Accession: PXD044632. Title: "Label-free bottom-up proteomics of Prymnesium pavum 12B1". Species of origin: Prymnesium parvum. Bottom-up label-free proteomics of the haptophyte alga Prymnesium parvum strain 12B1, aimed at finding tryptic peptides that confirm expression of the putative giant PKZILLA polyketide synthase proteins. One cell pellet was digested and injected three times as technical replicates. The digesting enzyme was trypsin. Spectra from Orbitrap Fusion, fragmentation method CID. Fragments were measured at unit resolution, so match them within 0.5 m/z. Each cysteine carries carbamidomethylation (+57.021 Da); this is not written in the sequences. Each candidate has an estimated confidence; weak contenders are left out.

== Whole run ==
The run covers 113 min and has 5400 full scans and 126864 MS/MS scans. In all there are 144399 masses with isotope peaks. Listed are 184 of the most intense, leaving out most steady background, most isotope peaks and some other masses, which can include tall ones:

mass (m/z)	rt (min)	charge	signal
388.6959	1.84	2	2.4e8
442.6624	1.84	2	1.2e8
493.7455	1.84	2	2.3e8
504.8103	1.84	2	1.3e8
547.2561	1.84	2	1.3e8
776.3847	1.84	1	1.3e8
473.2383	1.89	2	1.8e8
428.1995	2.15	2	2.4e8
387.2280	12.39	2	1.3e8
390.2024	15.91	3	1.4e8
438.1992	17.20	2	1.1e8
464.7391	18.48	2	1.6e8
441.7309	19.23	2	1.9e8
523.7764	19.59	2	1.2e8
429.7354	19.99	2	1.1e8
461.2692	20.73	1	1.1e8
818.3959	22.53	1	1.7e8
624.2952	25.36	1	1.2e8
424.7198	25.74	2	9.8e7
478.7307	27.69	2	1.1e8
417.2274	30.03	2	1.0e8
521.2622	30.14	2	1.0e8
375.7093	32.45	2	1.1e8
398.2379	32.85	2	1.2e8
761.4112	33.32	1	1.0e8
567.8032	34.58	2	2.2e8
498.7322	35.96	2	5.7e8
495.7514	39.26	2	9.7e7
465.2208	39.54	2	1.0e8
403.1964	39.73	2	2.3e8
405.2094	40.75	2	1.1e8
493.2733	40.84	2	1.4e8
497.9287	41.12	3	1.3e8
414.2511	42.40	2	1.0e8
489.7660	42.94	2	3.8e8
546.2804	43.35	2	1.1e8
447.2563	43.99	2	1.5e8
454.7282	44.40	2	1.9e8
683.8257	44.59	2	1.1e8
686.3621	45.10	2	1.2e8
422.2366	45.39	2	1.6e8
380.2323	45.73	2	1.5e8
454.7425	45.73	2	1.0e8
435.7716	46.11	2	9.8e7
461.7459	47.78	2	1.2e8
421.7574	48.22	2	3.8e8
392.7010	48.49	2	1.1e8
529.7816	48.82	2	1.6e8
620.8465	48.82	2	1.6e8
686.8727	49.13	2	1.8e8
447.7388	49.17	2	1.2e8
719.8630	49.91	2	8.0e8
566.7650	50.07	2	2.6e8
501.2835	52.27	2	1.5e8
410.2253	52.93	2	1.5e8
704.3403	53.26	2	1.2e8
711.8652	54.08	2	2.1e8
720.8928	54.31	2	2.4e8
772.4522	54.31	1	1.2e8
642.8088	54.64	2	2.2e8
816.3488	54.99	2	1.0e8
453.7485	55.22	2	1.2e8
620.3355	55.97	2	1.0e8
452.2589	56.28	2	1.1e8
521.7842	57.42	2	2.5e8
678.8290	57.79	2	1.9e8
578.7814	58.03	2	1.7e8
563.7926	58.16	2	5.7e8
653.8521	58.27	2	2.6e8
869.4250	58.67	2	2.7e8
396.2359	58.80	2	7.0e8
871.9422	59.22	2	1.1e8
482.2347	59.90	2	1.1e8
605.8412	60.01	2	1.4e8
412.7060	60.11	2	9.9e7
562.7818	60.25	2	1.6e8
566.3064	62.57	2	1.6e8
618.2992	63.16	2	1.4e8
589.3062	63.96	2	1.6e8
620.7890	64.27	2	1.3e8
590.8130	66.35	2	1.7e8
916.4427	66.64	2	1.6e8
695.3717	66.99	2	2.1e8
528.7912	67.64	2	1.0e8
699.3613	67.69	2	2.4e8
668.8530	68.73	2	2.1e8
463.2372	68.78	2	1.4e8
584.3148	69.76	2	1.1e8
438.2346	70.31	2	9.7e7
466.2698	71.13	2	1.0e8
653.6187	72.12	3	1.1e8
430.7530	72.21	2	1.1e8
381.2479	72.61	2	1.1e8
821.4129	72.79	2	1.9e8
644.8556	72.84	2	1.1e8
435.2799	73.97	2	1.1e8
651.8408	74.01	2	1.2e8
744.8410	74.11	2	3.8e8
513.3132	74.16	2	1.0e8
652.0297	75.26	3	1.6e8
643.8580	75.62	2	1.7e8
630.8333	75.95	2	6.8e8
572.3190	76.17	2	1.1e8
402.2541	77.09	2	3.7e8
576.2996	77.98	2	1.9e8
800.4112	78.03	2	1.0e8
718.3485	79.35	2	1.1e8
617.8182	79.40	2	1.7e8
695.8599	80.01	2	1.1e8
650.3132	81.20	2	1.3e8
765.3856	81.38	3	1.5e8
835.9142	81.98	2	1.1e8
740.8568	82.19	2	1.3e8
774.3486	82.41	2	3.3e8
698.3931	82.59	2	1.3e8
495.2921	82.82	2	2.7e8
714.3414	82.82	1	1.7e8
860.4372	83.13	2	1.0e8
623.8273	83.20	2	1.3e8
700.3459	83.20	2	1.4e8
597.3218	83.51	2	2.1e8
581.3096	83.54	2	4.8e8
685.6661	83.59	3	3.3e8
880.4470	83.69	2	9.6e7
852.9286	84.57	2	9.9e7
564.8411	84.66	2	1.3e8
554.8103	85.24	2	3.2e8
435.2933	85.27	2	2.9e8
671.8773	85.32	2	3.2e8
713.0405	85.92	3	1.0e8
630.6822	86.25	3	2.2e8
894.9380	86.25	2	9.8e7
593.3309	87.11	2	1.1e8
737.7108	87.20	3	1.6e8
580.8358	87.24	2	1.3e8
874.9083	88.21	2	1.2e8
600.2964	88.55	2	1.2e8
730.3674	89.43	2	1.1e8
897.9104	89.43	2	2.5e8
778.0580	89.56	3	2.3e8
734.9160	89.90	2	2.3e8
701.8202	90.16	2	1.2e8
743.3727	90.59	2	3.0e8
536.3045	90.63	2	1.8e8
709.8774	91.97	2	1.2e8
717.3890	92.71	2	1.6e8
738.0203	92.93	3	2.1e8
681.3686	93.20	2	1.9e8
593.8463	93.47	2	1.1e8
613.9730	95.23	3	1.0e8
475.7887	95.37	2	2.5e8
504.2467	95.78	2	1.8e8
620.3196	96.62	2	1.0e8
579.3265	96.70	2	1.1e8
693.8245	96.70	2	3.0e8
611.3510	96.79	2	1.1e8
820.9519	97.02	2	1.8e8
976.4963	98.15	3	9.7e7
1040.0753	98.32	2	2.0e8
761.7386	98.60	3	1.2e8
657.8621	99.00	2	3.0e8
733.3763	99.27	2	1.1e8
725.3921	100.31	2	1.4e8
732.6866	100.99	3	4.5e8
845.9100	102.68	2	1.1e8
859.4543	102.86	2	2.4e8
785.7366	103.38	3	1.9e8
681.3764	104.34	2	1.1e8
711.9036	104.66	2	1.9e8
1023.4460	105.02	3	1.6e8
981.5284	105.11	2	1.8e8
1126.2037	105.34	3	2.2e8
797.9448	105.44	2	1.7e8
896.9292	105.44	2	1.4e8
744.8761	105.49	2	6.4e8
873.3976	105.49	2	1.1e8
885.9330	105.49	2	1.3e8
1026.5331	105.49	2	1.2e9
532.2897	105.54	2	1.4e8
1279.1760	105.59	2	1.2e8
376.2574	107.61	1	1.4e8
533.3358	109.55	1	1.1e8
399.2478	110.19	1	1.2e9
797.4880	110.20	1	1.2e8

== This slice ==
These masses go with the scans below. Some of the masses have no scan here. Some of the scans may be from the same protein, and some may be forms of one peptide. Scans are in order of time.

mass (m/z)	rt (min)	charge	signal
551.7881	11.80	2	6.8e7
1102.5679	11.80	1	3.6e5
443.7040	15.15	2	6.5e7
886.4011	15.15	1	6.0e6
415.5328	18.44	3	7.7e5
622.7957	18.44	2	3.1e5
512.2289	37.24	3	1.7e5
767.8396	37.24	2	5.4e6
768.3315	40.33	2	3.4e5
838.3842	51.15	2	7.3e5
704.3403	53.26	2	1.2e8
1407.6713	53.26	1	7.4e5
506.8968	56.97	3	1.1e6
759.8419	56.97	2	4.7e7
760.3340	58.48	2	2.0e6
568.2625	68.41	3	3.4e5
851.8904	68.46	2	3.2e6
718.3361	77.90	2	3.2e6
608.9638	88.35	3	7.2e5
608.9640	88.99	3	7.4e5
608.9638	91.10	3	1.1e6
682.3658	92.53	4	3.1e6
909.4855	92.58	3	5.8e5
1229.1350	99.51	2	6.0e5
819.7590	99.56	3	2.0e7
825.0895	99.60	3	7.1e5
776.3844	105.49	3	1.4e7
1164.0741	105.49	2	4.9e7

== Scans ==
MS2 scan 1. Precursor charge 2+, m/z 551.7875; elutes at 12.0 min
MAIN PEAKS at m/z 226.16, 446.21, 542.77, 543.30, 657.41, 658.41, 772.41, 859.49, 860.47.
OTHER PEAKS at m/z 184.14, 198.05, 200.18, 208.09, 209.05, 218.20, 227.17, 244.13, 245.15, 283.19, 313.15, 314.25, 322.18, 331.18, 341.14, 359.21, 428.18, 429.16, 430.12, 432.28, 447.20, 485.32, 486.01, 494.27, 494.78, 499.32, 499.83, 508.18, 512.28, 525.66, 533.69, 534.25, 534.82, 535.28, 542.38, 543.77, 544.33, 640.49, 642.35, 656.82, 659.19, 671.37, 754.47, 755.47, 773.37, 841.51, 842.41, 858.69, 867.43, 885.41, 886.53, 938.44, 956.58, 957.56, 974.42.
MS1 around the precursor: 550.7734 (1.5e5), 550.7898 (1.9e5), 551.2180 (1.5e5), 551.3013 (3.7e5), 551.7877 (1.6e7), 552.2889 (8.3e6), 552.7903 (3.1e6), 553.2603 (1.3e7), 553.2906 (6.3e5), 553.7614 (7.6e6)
Best hit: DKSDPQTIAK
How sure: 99%
Also possible: n/a
Fragment assignments: 218.20 [y2], 226.16 [b2-18], 244.13 [b2], 313.15 [b3-18], 331.18 [b3 or y3], 428.18 [b4-18], 432.28 [y4], 446.21 [b4], 447.20 [b4 13C], 494.27 [y9(2+)], 542.38 [y5-18], 542.77 [precursor-18(2+)], 657.41 [y6], 658.41 [y6 13C], 671.37 [b6], 772.41 [y7 or b7], 841.51 [y8-18], 859.49 [y8], 860.47 [y8 13C], 867.43 [b8-18], 885.41 [b8], 886.53 [b8 13C], 956.58 [b9], 957.56 [b9 13C]

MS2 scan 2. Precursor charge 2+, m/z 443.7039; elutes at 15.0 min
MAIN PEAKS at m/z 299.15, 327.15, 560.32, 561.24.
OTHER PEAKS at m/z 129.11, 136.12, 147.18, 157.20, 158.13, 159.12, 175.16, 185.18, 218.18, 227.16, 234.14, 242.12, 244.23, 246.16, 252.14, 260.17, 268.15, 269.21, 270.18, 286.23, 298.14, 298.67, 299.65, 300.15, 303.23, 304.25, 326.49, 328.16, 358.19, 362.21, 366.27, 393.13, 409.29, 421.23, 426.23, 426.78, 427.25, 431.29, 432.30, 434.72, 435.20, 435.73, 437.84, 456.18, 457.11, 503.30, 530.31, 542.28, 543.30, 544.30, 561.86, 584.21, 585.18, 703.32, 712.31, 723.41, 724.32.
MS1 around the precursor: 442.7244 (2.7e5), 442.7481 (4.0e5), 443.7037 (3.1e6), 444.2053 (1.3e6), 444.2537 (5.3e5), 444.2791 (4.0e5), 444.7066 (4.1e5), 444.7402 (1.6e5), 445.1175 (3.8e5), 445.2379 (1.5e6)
Best hit: YYEQGAR
How sure: 99%
Also possible: n/a
Fragment assignments: 158.13 [y1-17], 175.16 [y1], 246.16 [y2], 286.23 [y3-17], 299.15 [a2], 303.23 [y3], 327.15 [b2], 431.29 [y4], 432.30 [y4 13C], 434.72 [precursor-18(2+)], 456.18 [b3], 457.11 [b3 13C], 542.28 [y5-18], 560.32 [y5], 561.24 [y5 13C], 584.21 [b4], 585.18 [b4 13C], 723.41 [y6], 724.32 [y6 13C]

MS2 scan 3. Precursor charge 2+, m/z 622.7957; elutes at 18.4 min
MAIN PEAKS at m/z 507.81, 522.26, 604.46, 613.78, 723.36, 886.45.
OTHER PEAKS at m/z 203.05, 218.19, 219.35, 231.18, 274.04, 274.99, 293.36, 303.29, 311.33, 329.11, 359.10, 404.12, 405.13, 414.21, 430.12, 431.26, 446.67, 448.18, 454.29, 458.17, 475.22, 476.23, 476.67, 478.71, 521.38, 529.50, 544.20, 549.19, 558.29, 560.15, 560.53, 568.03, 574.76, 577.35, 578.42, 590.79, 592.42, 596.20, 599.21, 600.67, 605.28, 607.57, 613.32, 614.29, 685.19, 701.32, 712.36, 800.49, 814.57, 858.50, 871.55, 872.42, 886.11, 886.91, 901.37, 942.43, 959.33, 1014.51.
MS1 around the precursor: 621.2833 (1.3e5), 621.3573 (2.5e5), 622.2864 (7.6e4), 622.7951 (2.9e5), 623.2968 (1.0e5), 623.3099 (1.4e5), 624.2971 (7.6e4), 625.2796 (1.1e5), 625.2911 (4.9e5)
Against scan 2, the neutral mass is about 358.18 Da heavier. Recurring here: that scan's y3, y4, y5 and y6. Shifted by that mass: scan 2's b2 to 685.19 (b5 here), b4 to 942.43 (b7 here).
Best hit: TEKYYEQGAR
How sure: 99%
Also possible: n/a
Fragment assignments: 203.05 [a2], 231.18 [b2], 303.29 [y3], 359.10 [b3], 414.21 [y4-17], 431.26 [y4], 507.81 [y8(2+)], 522.26 [b4], 560.15 [y5], 613.78 [precursor-18(2+)], 685.19 [b5], 723.36 [y6], 886.45 [y7], 942.43 [b7], 1014.51 [y8]

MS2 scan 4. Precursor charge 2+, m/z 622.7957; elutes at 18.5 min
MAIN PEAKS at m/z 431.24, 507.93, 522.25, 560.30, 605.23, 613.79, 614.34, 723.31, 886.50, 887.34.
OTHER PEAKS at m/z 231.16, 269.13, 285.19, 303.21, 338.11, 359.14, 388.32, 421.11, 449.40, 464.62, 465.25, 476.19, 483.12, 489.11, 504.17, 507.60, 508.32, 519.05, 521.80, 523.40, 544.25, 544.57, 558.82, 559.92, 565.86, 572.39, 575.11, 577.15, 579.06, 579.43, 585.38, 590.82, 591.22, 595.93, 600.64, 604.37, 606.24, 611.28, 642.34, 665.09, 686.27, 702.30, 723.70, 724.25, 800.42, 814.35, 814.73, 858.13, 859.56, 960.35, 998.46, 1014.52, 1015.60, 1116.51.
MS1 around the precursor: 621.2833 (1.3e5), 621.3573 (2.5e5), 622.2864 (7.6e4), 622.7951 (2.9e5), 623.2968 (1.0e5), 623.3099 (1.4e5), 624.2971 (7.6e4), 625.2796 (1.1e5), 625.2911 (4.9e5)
The same precursor as scan 3 and at about the same time. Shared peaks include that scan's b4, y3, y4, y5, y6, y7, y8 and y8(2+).
Best hit: TEKYYEQGAR
How sure: 99%
Also possible: n/a
Fragment assignments: 231.16 [b2], 285.19 [y3-18], 303.21 [y3], 359.14 [b3], 431.24 [y4], 504.17 [b4-18], 507.93 [y8(2+)], 522.25 [b4], 523.40 [b4 13C], 560.30 [y5], 572.39 [y9(2+)], 613.79 [precursor-18(2+)], 723.31 [y6], 814.35 [b6], 886.50 [y7], 887.34 [y7 13C], 1014.52 [y8], 1015.60 [y8 13C]

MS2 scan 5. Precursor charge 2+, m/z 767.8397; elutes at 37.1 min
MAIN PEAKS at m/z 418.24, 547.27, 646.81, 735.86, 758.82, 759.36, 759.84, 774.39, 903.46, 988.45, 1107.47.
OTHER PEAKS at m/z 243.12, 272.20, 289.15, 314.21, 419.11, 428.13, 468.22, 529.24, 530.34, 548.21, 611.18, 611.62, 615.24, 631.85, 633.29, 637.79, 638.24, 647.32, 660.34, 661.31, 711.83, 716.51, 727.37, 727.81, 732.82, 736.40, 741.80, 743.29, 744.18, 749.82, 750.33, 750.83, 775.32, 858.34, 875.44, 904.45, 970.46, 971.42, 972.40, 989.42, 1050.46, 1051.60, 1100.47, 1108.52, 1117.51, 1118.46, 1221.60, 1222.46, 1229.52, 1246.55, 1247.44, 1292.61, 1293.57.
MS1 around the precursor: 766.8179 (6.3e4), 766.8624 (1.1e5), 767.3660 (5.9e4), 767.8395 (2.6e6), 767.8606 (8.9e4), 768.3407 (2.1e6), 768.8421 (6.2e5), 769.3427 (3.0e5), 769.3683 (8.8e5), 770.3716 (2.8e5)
Best hit: LEANGM(ox)ENIEENR
How sure: 99%
Also possible: n/a
Fragment assignments: 243.12 [b2], 272.20 [y2-17], 289.15 [y2], 314.21 [b3], 418.24 [y3], 419.11 [y3 13C], 428.13 [b4], 468.22 [b5-17], 529.24 [y4-18], 547.27 [y4], 548.21 [y4 13C], 611.18 [y10(2+)], 615.24 [b6-17], 637.79 [y11-18(2+)], 646.81 [y11(2+)], 660.34 [y5], 661.31 [y5 13C], 743.29 [b7-18], 758.82 [precursor-18(2+)], 774.39 [y6], 775.32 [y6 13C], 858.34 [b8-17], 875.44 [b8], 903.46 [y7], 904.45 [y7 13C], 970.46 [b9-18], 971.42 [b9-17], 972.40 [b9-17 13C], 988.45 [b9], 989.42 [b9 13C], 1050.46 [y8], 1051.60 [y8 13C], 1100.47 [b10-17], 1107.47 [y9], 1108.52 [y9 13C], 1117.51 [b10], 1118.46 [b10 13C], 1221.60 [y10], 1222.46 [y10 13C], 1229.52 [b11-17], 1246.55 [b11], 1247.44 [b11 13C], 1292.61 [y11], 1293.57 [y11 13C]

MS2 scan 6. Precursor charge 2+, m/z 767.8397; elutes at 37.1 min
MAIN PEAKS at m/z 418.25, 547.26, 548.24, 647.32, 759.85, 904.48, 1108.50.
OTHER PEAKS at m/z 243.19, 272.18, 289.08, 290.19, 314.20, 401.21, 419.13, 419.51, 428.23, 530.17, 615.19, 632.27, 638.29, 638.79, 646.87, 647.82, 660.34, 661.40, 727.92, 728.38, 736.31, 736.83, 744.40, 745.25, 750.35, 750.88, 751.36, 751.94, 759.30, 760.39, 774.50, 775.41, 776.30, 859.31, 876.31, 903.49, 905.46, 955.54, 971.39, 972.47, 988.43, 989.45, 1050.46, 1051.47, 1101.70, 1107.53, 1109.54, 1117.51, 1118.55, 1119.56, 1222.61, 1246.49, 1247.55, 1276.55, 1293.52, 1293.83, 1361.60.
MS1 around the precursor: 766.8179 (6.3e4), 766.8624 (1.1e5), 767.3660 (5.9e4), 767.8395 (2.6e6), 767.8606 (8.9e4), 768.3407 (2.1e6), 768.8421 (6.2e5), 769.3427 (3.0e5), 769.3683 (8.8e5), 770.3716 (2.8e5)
The same precursor as scan 5 and at about the same time. Recurring here: that scan's y3, y4, y5, y6, y7, y8, y9 and y11(2+).
Best hit: LEANGM(ox)ENIEENR
How sure: 99%
Also possible: n/a
Fragment assignments: 243.19 [b2], 272.18 [y2-17], 289.08 [y2], 314.20 [b3], 401.21 [y3-17], 418.25 [y3], 419.13 [y3 13C], 428.23 [b4], 530.17 [y4-17], 547.26 [y4], 632.27 [b6], 646.87 [y11(2+)], 660.34 [y5], 661.40 [y5 13C], 744.40 [b7-17], 774.50 [y6], 903.49 [y7], 971.39 [b9-17], 988.43 [b9], 1050.46 [y8], 1107.53 [y9], 1117.51 [b10], 1246.49 [b11]

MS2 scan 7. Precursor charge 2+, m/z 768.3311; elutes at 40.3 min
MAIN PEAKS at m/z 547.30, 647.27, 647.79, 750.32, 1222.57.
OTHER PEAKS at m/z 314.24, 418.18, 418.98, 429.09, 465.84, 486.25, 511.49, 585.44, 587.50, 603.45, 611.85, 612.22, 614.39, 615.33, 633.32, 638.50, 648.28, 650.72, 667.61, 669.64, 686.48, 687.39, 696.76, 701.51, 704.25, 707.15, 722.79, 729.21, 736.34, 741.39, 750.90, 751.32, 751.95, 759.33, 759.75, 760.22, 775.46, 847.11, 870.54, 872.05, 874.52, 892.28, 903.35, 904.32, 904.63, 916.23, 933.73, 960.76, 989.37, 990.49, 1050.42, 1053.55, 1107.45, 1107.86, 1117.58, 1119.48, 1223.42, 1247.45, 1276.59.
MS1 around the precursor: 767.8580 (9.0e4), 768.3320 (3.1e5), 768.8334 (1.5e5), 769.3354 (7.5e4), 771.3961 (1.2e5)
Relative to scan 5, the neutral mass is about 0.98 Da heavier. The peaks in common include scan 5's b3, y3, y4, y7, y8, y9 and y11(2+).
Best hit: LEAN(deam)GM(ox)ENIEENR
How sure: 98%
Also possible: n/a
Fragment assignments: 314.24 [b3], 418.18 [y3], 429.09 [b4], 486.25 [b5], 547.30 [y4], 611.85 [y10(2+)], 633.32 [b6], 638.50 [y11-18(2+)], 647.27 [y11(2+)], 759.33 [precursor-18(2+)], 903.35 [y7], 989.37 [b9], 990.49 [b9 13C], 1050.42 [y8], 1107.45 [y9], 1222.57 [y10], 1223.42 [y10 13C], 1247.45 [b11], 1276.59 [y11-17]

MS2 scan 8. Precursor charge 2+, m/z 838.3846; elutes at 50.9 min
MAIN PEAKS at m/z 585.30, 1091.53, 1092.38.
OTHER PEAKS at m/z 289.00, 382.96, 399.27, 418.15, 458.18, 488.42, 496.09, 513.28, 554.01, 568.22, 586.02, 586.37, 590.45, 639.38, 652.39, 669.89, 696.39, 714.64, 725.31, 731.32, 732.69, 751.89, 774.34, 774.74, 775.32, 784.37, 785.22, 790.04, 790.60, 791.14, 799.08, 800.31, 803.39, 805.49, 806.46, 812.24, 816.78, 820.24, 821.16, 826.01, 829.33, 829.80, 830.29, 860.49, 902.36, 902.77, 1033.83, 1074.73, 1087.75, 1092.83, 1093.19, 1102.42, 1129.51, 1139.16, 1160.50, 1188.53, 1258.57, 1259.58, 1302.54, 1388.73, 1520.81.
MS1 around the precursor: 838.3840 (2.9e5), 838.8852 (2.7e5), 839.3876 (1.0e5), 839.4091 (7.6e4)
Relative to scan 5, this peptide measures about 141.09 Da heavier. Shared peaks include scan 5's y3 and y6. Shifted by that mass: scan 5's b9 to 1129.51 (b10 here), b10 to 1258.57 (b11 here).
Best hit: RLEAN(deam)GMENIEENR
How sure: 75%
Also possible: n/a
Fragment assignments: 399.27 [b3], 418.15 [y3], 568.22 [b5-17], 585.30 [b5], 639.38 [y11(2+)], 774.34 [y6], 830.29 [precursor-17(2+)], 902.36 [b8], 1091.53 [y9], 1092.38 [y9 13C], 1129.51 [b10], 1188.53 [y10-18], 1258.57 [b11]

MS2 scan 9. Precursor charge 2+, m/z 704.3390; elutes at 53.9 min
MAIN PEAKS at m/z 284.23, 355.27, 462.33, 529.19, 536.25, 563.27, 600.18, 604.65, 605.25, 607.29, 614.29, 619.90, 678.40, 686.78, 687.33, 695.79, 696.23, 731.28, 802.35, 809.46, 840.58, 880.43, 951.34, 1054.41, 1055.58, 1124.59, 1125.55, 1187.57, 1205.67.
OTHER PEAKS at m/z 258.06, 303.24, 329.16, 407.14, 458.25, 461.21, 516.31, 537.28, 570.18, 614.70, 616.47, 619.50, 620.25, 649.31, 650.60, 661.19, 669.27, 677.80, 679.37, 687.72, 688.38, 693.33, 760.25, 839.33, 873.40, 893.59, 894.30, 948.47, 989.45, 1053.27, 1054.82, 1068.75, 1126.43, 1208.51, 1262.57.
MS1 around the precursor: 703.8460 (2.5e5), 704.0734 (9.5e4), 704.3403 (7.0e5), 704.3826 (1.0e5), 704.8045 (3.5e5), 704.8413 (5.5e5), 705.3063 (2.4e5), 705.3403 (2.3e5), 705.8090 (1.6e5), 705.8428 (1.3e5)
Best hit: GLLACDESTGTVGK
How sure: 90%
Also possible: n/a
Fragment assignments: 284.23 [b3], 303.24 [y3], 355.27 [b4], 461.21 [y5], 619.50 [y12(2+)], 649.31 [y7], 695.79 [precursor-18(2+)], 696.23 [precursor-17(2+)], 893.59 [y9], 1053.27 [y10], 1124.59 [y11]

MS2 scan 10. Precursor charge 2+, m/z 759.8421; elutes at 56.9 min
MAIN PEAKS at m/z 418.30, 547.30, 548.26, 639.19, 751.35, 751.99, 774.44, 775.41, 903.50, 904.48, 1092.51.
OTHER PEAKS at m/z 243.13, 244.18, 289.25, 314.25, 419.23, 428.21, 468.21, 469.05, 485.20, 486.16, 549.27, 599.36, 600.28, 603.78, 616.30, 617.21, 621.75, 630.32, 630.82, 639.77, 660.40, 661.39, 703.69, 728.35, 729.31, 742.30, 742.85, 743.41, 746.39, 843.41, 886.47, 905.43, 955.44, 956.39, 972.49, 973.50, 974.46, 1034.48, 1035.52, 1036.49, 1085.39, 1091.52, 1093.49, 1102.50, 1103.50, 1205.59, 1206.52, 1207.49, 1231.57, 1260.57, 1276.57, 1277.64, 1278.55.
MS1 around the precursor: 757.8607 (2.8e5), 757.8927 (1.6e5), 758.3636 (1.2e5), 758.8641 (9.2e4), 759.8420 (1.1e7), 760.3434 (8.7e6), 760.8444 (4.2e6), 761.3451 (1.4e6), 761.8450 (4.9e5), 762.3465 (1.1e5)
Relative to scan 5, this peptide measures about 16.00 Da lighter. Shared peaks include scan 5's b3, b4, y2, y3, y4, y5, y6 and y7. Shifted by that mass: that scan's b9 to 972.49, y8 to 1034.48, y9 to 1091.52, y10 to 1205.59, y11 to 1276.57.
Best hit: LEANGMENIEENR
How sure: 99%
Also possible: n/a
Fragment assignments: 243.13 [b2], 289.25 [y2], 314.25 [b3], 418.30 [y3], 419.23 [y3 13C], 428.21 [b4], 468.21 [b5-17], 469.05 [b5-17 13C], 485.20 [b5], 547.30 [y4], 599.36 [b6-17], 616.30 [b6], 639.19 [y11(2+)], 660.40 [y5], 728.35 [b7-17], 774.44 [y6], 886.47 [y7-17], 903.50 [y7], 955.44 [b9-17], 972.49 [b9], 1034.48 [y8], 1091.52 [y9], 1205.59 [y10], 1276.57 [y11]

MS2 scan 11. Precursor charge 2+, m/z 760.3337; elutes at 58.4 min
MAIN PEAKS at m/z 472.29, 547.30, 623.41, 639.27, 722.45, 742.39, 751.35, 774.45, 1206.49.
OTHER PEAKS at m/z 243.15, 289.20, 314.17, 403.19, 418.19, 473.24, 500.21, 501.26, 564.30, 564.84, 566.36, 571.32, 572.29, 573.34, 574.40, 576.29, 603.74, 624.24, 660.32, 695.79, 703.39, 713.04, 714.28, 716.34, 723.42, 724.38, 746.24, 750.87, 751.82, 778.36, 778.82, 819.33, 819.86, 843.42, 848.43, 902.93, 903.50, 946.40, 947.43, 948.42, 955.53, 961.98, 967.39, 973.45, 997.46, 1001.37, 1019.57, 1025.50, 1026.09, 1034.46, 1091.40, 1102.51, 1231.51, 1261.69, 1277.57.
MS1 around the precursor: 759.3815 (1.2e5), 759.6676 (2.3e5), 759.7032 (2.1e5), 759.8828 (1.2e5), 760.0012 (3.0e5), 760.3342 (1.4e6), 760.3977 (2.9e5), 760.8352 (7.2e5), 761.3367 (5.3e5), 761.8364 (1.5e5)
Compared with scan 10, the neutral mass is about 0.98 Da heavier. Shared peaks include scan 10's y3, y4, y5, y6, y7, y8, y9 and y11(2+).
Best hit: LEAN(deam)GMENIEENR
How sure: 99%
Also possible: n/a
Fragment assignments: 243.15 [b2], 289.20 [y2], 314.17 [b3], 418.19 [y3], 547.30 [y4], 603.74 [y10(2+)], 639.27 [y11(2+)], 660.32 [y5], 746.24 [b7], 751.35 [precursor-18(2+)], 774.45 [y6], 843.42 [b8-17], 903.50 [y7], 955.53 [b9-18], 973.45 [b9], 1034.46 [y8], 1091.40 [y9], 1102.51 [b10], 1206.49 [y10], 1231.51 [b11], 1277.57 [y11]

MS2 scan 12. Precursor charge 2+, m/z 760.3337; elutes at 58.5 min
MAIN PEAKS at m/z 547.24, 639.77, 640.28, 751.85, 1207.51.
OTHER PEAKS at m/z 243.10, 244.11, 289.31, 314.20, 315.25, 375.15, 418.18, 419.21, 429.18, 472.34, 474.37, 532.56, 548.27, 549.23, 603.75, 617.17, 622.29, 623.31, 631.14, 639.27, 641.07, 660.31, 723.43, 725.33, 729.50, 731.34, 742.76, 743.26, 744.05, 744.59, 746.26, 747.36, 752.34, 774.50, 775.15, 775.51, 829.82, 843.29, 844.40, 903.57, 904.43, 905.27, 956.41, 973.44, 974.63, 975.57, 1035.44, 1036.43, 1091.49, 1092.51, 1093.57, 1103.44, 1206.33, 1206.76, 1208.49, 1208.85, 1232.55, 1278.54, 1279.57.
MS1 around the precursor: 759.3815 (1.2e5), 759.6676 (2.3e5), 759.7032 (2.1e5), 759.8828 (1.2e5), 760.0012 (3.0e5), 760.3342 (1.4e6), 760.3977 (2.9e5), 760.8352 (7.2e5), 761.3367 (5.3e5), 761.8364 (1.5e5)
The same precursor as scan 11 and at about the same time. Shared peaks include scan 11's y2, y3, y4, y5, y6, y7, y9 and y10(2+).
Best hit: LEAN(deam)GMENIEENR
How sure: 80%
Also possible: n/a
Fragment assignments: 243.10 [b2], 289.31 [y2], 314.20 [b3], 418.18 [y3], 429.18 [b4], 547.24 [y4], 603.75 [y10(2+)], 617.17 [b6], 639.77 [y11(2+)], 660.31 [y5], 746.26 [b7], 747.36 [b7 13C], 774.50 [y6], 843.29 [b8-17], 844.40 [b8-17 13C], 903.57 [y7], 956.41 [b9-17], 973.44 [b9], 1091.49 [y9]

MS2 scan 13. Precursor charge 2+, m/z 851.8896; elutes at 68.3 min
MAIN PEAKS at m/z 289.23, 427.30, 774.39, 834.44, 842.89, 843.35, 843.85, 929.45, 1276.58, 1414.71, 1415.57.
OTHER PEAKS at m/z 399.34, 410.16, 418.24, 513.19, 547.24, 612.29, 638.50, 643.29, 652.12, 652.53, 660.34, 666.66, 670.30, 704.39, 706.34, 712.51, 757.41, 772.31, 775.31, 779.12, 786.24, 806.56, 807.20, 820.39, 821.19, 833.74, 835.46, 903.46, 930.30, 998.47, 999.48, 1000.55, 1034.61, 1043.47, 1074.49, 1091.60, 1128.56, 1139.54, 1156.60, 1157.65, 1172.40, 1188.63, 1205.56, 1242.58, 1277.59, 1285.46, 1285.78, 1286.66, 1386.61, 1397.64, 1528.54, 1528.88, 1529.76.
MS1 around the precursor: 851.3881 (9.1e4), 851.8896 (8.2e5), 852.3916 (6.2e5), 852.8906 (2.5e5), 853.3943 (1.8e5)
Relative to scan 10, this peptide measures about 184.10 Da heavier. The peaks in common include that scan's y4, y5, y6, y7, y8, y9, y10 and y11. Shifted by that mass: scan 10's b2 to 427.30 (b3 here), b4 to 612.29 (b5 here), b9 to 1156.60 (b10 here).
Best hit: (fo)-RLEANGMENIEENR
How sure: 85%
Also possible: n/a
Fragment assignments: 289.23 [y2], 399.34 [a3], 410.16 [b3-17], 418.24 [y3], 427.30 [b3], 547.24 [y4], 612.29 [b5], 643.29 [y5-17 or b11(2+)], 660.34 [y5], 757.41 [y6-17], 772.31 [a7], 774.39 [y6], 775.31 [y6 13C], 843.35 [precursor-18(2+)], 843.85 [precursor-17(2+)], 903.46 [y7], 929.45 [b8], 930.30 [b8 13C], 1034.61 [y8], 1043.47 [b9], 1074.49 [y9-17], 1091.60 [y9], 1128.56 [a10], 1139.54 [b10-17], 1156.60 [b10], 1157.65 [b10 13C], 1205.56 [y10], 1276.58 [y11], 1277.59 [y11 13C], 1386.61 [a12], 1397.64 [b12-17], 1414.71 [b12], 1415.57 [b12 13C]

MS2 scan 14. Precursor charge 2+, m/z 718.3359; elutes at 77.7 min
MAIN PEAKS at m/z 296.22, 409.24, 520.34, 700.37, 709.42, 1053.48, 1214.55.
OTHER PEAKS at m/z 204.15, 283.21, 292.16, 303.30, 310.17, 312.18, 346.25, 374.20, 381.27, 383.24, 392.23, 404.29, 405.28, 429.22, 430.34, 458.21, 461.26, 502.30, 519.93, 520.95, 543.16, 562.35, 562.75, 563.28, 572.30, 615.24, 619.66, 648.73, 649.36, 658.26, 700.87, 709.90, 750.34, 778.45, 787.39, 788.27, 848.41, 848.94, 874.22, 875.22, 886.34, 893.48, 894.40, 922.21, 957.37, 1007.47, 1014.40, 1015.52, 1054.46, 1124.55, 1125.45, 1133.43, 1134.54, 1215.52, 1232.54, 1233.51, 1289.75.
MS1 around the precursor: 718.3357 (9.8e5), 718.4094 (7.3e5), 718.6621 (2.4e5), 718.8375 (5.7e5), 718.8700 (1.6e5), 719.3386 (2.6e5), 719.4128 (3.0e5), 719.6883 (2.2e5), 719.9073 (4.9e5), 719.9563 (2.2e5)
Compared with scan 9, this peptide measures about 27.99 Da heavier. Shared peaks include that scan's y3, y5, y7, y9, y10 and y11. Moved by the same mass: that scan's b3 to 312.18, b4 to 383.24.
Best hit: (fo)-GLLACDESTGTVGK
How sure: 90%
Also possible: n/a
Fragment assignments: 204.15 [y2], 303.30 [y3], 312.18 [b3], 383.24 [b4], 404.29 [y4], 405.28 [y4 13C], 461.26 [y5], 543.16 [b5], 562.35 [y6], 562.75 [y11(2+)], 649.36 [y7], 658.26 [b6], 709.42 [precursor-18(2+)], 778.45 [y8], 787.39 [b7], 893.48 [y9], 894.40 [y9 13C], 957.37 [b9-18], 1014.40 [b10-18], 1015.52 [b10-18 13C], 1053.48 [y10], 1054.46 [y10 13C], 1124.55 [y11], 1125.45 [y11 13C], 1133.43 [b11], 1134.54 [b11 13C], 1214.55 [b12-18], 1215.52 [b12-18 13C], 1232.54 [b12], 1233.51 [b12 13C]

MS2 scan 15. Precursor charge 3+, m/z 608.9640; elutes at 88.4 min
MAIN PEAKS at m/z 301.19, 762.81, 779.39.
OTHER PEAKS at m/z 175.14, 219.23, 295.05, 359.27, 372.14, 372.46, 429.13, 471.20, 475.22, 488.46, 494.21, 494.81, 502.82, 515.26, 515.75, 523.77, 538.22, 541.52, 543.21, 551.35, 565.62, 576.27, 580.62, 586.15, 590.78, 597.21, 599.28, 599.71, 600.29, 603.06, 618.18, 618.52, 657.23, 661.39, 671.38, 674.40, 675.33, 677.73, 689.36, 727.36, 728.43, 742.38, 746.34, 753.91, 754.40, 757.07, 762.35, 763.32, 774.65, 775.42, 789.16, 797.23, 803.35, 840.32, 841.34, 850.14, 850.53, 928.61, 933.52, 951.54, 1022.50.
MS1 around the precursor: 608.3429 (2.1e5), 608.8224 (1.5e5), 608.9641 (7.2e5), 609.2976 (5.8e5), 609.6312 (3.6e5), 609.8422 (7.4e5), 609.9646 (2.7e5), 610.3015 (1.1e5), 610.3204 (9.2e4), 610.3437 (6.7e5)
Best hit: YMEELIATANAM(ox)VAPGK
How sure: 99%
Also possible: n/a
Fragment assignments: 295.05 [b2], 301.19 [y3], 372.46 [y4], 471.20 [y5], 488.46 [y10(2+)], 502.82 [b9-18(2+)], 523.77 [y11(2+)], 580.62 [y12(2+)], 600.29 [y6-18], 618.52 [y6], 671.38 [y7-18], 677.73 [b12(2+)], 689.36 [y7], 727.36 [b13(2+)], 762.81 [b14(2+)], 779.39 [b6], 803.35 [y8], 840.32 [b16(2+)], 850.53 [b7], 951.54 [b8], 1022.50 [b9]

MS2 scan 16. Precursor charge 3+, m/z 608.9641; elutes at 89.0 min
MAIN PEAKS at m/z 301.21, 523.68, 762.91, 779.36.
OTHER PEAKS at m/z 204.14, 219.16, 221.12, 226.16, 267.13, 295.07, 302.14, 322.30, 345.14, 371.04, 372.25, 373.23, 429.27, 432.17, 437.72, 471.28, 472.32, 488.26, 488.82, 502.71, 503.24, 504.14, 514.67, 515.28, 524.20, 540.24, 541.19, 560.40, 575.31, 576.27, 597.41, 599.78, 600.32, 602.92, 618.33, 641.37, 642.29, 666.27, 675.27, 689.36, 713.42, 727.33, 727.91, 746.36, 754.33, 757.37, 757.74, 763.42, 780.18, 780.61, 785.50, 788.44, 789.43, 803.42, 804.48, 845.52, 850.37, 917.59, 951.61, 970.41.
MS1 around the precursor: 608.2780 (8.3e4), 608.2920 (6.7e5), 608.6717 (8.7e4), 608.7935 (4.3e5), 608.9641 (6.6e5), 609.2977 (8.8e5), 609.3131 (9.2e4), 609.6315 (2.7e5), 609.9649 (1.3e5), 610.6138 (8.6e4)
Same precursor as scan 15. Shared peaks include scan 15's y3, y4, y5, y6, y7, y8, y10(2+) and y11(2+).
Best hit: YMEELIATANAM(ox)VAPGK
How sure: 99%
Also possible: n/a
Fragment assignments: 204.14 [y2], 267.13 [a2], 295.07 [b2], 301.21 [y3], 345.14 [y7(2+)], 372.25 [y4], 373.23 [y4 13C], 437.72 [y9(2+)], 471.28 [y5], 488.26 [y10(2+)], 502.71 [b9-18(2+)], 523.68 [y11(2+)], 600.32 [y6-18], 618.33 [y6], 666.27 [b5], 689.36 [y7], 727.33 [b13(2+)], 762.91 [b14(2+)], 779.36 [b6], 780.18 [b6 13C], 803.42 [y8], 804.48 [y8 13C], 850.37 [b7]

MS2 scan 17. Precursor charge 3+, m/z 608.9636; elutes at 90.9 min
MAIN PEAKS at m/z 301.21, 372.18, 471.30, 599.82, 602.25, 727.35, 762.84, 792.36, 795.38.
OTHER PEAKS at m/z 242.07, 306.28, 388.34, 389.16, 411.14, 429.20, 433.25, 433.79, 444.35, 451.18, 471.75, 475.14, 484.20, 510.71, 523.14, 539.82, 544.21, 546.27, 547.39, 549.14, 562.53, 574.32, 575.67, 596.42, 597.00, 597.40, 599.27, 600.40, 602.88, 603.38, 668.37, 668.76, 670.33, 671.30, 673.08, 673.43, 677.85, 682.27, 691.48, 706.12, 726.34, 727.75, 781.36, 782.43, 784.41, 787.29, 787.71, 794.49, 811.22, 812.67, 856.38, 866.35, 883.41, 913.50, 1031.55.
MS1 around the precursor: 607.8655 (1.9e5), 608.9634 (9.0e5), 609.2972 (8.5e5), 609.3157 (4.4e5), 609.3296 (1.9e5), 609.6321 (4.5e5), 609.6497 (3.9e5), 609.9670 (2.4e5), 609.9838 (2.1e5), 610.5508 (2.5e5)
The same precursor as scan 15, but 3 min later. A modification may sit on another residue here, which would move the fragments between the two sites. Shared peaks include that scan's b12(2+), b13(2+), b14(2+), y3, y4 and y5.
Best hit: YM(ox)EELIATANAMVAPGK
How sure: 99%
Also possible: n/a
Fragment assignments: 301.21 [y3], 372.18 [y4], 471.30 [y5], 484.20 [b8(2+)], 510.71 [b9-18(2+)], 602.25 [y6], 668.76 [b12-18(2+)], 673.43 [y7], 677.85 [b12(2+)], 682.27 [b5], 727.35 [b13(2+)], 762.84 [b14(2+)], 787.29 [y8], 795.38 [b6], 866.35 [b7]

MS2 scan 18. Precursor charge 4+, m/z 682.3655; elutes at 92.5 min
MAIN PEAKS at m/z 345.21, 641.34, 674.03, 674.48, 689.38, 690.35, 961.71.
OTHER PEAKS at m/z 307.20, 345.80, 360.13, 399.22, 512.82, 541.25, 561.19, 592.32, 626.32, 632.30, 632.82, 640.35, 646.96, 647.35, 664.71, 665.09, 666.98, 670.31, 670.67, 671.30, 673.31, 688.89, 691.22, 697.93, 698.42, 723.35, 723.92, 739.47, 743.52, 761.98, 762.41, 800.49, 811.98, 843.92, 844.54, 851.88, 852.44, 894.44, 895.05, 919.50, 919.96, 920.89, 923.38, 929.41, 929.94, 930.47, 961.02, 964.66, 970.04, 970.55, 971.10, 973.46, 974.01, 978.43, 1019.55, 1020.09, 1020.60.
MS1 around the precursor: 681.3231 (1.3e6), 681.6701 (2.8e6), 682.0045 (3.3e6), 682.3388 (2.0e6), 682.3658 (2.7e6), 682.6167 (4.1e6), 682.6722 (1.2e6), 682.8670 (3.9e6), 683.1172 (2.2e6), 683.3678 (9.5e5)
Best hit: LRENGVLLEGSLLKPSMTVPGVECK
How sure: 99%
Also possible: n/a
Fragment assignments: 307.20 [y2], 345.21 [y6(2+)], 399.22 [b3], 592.32 [y5], 641.34 [b12(2+)], 666.98 [y12(2+)], 689.38 [y6], 690.35 [y6 13C], 697.93 [b13(2+)], 761.98 [b14(2+)], 961.02 [b18-18(2+)], 970.04 [b18(2+)], 973.46 [y18(2+)], 1019.55 [b19(2+)]

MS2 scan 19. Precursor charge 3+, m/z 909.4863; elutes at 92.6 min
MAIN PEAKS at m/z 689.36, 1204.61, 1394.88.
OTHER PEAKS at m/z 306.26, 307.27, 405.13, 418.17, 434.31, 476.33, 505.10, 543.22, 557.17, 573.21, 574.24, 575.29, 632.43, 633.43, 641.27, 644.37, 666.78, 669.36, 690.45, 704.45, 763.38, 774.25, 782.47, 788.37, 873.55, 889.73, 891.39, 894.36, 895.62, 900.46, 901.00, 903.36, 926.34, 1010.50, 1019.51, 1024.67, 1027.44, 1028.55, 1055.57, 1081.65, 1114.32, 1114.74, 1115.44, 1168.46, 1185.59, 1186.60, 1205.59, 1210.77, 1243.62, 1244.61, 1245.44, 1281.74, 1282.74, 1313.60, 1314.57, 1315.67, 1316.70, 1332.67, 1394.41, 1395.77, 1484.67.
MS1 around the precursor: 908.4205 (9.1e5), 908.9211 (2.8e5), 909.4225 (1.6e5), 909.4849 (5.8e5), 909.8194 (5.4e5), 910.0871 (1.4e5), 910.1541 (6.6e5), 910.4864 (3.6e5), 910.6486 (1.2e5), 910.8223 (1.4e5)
The same neutral mass as scan 18, at another charge and at about the same time. Recurring here: scan 18's b19(2+), y2, y6 and y12(2+).
Best hit: LRENGVLLEGSLLKPSMTVPGVECK
How sure: 99%
Also possible: n/a
Fragment assignments: 307.27 [y2], 418.17 [y3-18], 574.24 [y5-18], 632.43 [b12-18(2+)], 666.78 [y12(2+)], 669.36 [b6], 689.36 [y6], 690.45 [y6 13C], 782.47 [b7], 788.37 [y7], 895.62 [b8], 1019.51 [b19(2+)], 1024.67 [b9], 1081.65 [b10], 1186.60 [y11-18], 1204.61 [y11], 1205.59 [y11 13C], 1210.77 [b23(2+)], 1281.74 [b12], 1282.74 [b12 13C], 1332.67 [y12], 1394.88 [b13], 1395.77 [b13 13C]

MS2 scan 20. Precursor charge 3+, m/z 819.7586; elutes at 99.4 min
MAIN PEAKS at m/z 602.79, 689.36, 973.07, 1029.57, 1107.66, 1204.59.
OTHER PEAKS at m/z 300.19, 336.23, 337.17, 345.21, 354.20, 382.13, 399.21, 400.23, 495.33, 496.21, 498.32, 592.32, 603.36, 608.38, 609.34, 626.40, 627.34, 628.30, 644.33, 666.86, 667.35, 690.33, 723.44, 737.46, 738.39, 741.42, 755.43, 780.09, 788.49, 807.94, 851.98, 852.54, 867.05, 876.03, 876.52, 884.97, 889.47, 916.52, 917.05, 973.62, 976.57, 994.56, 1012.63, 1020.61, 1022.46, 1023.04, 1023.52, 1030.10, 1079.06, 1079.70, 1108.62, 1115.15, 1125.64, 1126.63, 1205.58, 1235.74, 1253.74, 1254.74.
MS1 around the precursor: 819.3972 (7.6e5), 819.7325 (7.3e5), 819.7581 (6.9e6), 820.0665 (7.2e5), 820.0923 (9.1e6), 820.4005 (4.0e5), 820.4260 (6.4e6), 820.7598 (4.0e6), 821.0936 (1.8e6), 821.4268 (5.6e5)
Compared with scan 18, this peptide measures about 269.18 Da lighter. The peaks in common include scan 18's y5, y6, y6(2+) and y18(2+). Shifted by that mass, divided by the ion's charge: scan 18's b19(2+) to 884.97 (b17(2+) here).
Best hit: ENGVLLEGSLLKPSMTVPGVECK
How sure: 99%
Also possible: n/a
Fragment assignments: 345.21 [y6(2+)], 382.13 [b4-18], 495.33 [b5-18], 592.32 [y5], 602.79 [y11(2+)], 608.38 [b6-18], 626.40 [b6], 666.86 [y12(2+) or b13-18(2+)], 689.36 [y6], 690.33 [y6 13C], 723.44 [y13(2+)], 737.46 [b7-18], 755.43 [b7], 780.09 [y14(2+)], 788.49 [y7], 851.98 [y16(2+)], 876.03 [b17-18(2+)], 884.97 [b17(2+)], 889.47 [y8], 916.52 [y17(2+)], 973.07 [y18(2+)], 994.56 [b10-18], 1012.63 [b10], 1029.57 [y19(2+)], 1079.06 [y20(2+)], 1107.66 [y21(2+) or y10], 1125.64 [b11], 1126.63 [b11 13C], 1204.59 [y11], 1205.58 [y11 13C], 1235.74 [b12-18], 1253.74 [b12], 1254.74 [b12 13C]

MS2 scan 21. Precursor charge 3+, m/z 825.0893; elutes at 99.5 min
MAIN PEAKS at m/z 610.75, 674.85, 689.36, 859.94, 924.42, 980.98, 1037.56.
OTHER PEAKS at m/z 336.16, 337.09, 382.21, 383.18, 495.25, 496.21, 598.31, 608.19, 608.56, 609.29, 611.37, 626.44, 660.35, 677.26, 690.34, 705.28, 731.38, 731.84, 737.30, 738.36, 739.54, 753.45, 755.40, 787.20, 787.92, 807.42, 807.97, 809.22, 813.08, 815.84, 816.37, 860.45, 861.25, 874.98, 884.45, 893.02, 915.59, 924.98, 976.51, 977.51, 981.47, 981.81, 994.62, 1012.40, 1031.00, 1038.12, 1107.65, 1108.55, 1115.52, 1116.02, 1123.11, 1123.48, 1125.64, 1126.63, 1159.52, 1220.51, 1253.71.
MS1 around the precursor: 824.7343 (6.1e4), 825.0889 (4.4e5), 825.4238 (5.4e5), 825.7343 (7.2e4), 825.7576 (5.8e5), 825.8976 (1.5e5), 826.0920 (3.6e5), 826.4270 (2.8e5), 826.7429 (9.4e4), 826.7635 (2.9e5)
Against scan 20, this peptide measures about 15.99 Da heavier. Recurring here: scan 20's b6, b7, b10, b11, b12 and y6. Shifted by that mass, divided by the ion's charge: that scan's b17(2+) to 893.02, y11 to 1220.51, y11(2+) to 610.75, y13(2+) to 731.38, y14(2+) to 787.92.
Best hit: ENGVLLEGSLLKPSM(ox)TVPGVECK
How sure: 99%
Also possible: n/a
Fragment assignments: 382.21 [b4-18], 495.25 [b5-18], 496.21 [b5-18 13C], 609.29 [b6-17], 610.75 [y11(2+)], 626.44 [b6], 674.85 [y12(2+)], 689.36 [y6], 690.34 [y6 13C], 731.38 [y13(2+)], 737.30 [b7-18], 755.40 [b7], 787.92 [y14(2+)], 859.94 [y16(2+)], 893.02 [b17(2+)], 915.59 [y17-18(2+)], 924.42 [y17(2+)], 980.98 [y18(2+)], 994.62 [b10-18], 1012.40 [b10], 1037.56 [y19(2+)], 1115.52 [y21(2+)], 1123.48 [y10], 1125.64 [b11], 1126.63 [b11 13C], 1220.51 [y11], 1253.71 [b12]

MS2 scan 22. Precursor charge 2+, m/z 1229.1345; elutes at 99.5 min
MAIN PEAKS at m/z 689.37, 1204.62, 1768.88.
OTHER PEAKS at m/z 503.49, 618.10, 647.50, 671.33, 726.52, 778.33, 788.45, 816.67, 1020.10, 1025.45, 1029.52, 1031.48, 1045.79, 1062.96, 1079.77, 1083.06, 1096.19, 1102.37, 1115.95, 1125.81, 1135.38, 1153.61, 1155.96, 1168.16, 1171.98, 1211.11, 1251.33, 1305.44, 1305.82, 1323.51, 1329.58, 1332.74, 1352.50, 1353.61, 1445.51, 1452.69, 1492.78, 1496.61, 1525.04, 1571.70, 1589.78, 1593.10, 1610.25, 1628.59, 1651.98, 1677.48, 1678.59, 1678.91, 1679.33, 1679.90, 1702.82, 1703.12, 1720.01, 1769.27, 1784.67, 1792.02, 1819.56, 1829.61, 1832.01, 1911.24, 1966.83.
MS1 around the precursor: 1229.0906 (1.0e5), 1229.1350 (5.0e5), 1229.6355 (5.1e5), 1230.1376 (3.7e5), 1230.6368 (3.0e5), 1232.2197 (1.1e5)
Same neutral mass as scan 20, in a different charge state and at about the same time. Recurring here: scan 20's b11, y6, y7, y11 and y19(2+).
Best hit: ENGVLLEGSLLKPSMTVPGVECK
How sure: 90%
Also possible: n/a
Fragment assignments: 671.33 [y6-18], 689.37 [y6], 788.45 [y7], 1029.52 [y19(2+)], 1125.81 [b11], 1204.62 [y11], 1332.74 [y12], 1651.98 [b16-18], 1703.12 [y16], 1768.88 [b17], 1832.01 [y17]

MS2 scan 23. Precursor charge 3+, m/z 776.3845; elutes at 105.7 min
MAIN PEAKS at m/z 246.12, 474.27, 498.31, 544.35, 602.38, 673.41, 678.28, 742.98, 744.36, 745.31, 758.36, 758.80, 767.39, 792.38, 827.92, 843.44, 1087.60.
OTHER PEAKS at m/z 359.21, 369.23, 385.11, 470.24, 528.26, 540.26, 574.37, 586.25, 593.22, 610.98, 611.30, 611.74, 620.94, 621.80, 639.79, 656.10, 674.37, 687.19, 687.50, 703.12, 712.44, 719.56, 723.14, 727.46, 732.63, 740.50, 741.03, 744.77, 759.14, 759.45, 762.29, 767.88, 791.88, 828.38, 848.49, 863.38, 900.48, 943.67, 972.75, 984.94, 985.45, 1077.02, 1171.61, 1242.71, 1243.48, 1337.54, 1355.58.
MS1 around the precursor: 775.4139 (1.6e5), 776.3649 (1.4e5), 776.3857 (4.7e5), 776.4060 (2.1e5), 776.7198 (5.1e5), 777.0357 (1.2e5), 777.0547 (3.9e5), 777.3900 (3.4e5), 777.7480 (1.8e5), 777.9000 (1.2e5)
Best hit: IDVEAGCPTDLAIEVAAQDLAR
How sure: 99%
Also possible: n/a
Fragment assignments: 246.12 [y2], 359.21 [y3], 474.27 [y4], 528.26 [b5], 586.25 [b11(2+)], 602.38 [y5], 621.80 [b12(2+)], 673.41 [y6], 674.37 [y6 13C], 678.28 [b13(2+)], 742.98 [b14(2+)], 744.36 [y7], 791.88 [y15(2+)], 827.92 [b16(2+)], 843.44 [y8], 900.48 [y17(2+)], 985.45 [b19(2+)], 1077.02 [b21(2+)], 1171.61 [b11], 1242.71 [b12], 1355.58 [b13]

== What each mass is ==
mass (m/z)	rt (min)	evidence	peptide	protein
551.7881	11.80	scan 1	DKSDPQTIAK	Fructose-bisphosphate aldolase (A0AB34K5M0)
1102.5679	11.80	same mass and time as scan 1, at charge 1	DKSDPQTIAK	Fructose-bisphosphate aldolase (A0AB34K5M0)
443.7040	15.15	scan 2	YYEQGAR	Fructose-bisphosphate aldolase (A0AB34K5M0)
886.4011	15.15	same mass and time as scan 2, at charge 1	YYEQGAR	Fructose-bisphosphate aldolase (A0AB34K5M0)
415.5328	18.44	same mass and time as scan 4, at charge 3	TEKYYEQGAR	Fructose-bisphosphate aldolase (A0AB34K5M0)
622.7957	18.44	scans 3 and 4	TEKYYEQGAR	Fructose-bisphosphate aldolase (A0AB34K5M0)
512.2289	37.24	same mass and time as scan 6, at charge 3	LEANGM(ox)ENIEENR	Fructose-bisphosphate aldolase (A0AB34K5M0)
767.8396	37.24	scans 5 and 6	LEANGM(ox)ENIEENR	Fructose-bisphosphate aldolase (A0AB34K5M0)
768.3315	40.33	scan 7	LEAN(deam)GM(ox)ENIEENR	Fructose-bisphosphate aldolase (A0AB34K5M0)
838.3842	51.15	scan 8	RLEAN(deam)GMENIEENR (uncertain)	Fructose-bisphosphate aldolase (A0AB34K5M0), if the peptide is right
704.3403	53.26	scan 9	GLLACDESTGTVGK	Fructose-bisphosphate aldolase (A0AB34K5M0)
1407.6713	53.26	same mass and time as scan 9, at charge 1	GLLACDESTGTVGK	Fructose-bisphosphate aldolase (A0AB34K5M0)
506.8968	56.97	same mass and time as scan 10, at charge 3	LEANGMENIEENR	Fructose-bisphosphate aldolase (A0AB34K5M0)
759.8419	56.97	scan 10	LEANGMENIEENR	Fructose-bisphosphate aldolase (A0AB34K5M0)
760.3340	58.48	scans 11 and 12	LEAN(deam)GMENIEENR	Fructose-bisphosphate aldolase (A0AB34K5M0)
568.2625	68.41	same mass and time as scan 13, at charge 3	(fo)-RLEANGMENIEENR	Fructose-bisphosphate aldolase (A0AB34K5M0)
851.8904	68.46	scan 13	(fo)-RLEANGMENIEENR	Fructose-bisphosphate aldolase (A0AB34K5M0)
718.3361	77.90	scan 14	(fo)-GLLACDESTGTVGK	Fructose-bisphosphate aldolase (A0AB34K5M0)
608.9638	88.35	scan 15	YMEELIATANAM(ox)VAPGK	Fructose-bisphosphate aldolase (A0AB34K5M0)
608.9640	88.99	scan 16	YMEELIATANAM(ox)VAPGK	Fructose-bisphosphate aldolase (A0AB34K5M0)
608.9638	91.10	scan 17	YM(ox)EELIATANAMVAPGK	Fructose-bisphosphate aldolase (A0AB34K5M0)
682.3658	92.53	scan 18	LRENGVLLEGSLLKPSMTVPGVECK	Fructose-bisphosphate aldolase (A0AB34K5M0)
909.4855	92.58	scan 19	LRENGVLLEGSLLKPSMTVPGVECK	Fructose-bisphosphate aldolase (A0AB34K5M0)
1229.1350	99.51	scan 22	ENGVLLEGSLLKPSMTVPGVECK	Fructose-bisphosphate aldolase (A0AB34K5M0)
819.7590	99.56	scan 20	ENGVLLEGSLLKPSMTVPGVECK	Fructose-bisphosphate aldolase (A0AB34K5M0)
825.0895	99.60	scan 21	ENGVLLEGSLLKPSM(ox)TVPGVECK	Fructose-bisphosphate aldolase (A0AB34K5M0)
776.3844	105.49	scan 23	IDVEAGCPTDLAIEVAAQDLAR	Fructose-bisphosphate aldolase (A0AB34K5M0)
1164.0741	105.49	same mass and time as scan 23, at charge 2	IDVEAGCPTDLAIEVAAQDLAR	Fructose-bisphosphate aldolase (A0AB34K5M0)

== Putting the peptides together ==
- Scans 1, 2, 3, 4, 5, 6, 7, 9, 10, 11, 13, 14, 15, 16, 17, 18, 19, 20, 21, 22 and 23: 10 peptides of Fructose-bisphosphate aldolase (AB1Y20_009812, A0AB34K5M0). These scans cover residues 43-87, 166-175, 185-206 and 250-284 of its 395 residues. Scans 8 and 12 may belong here too.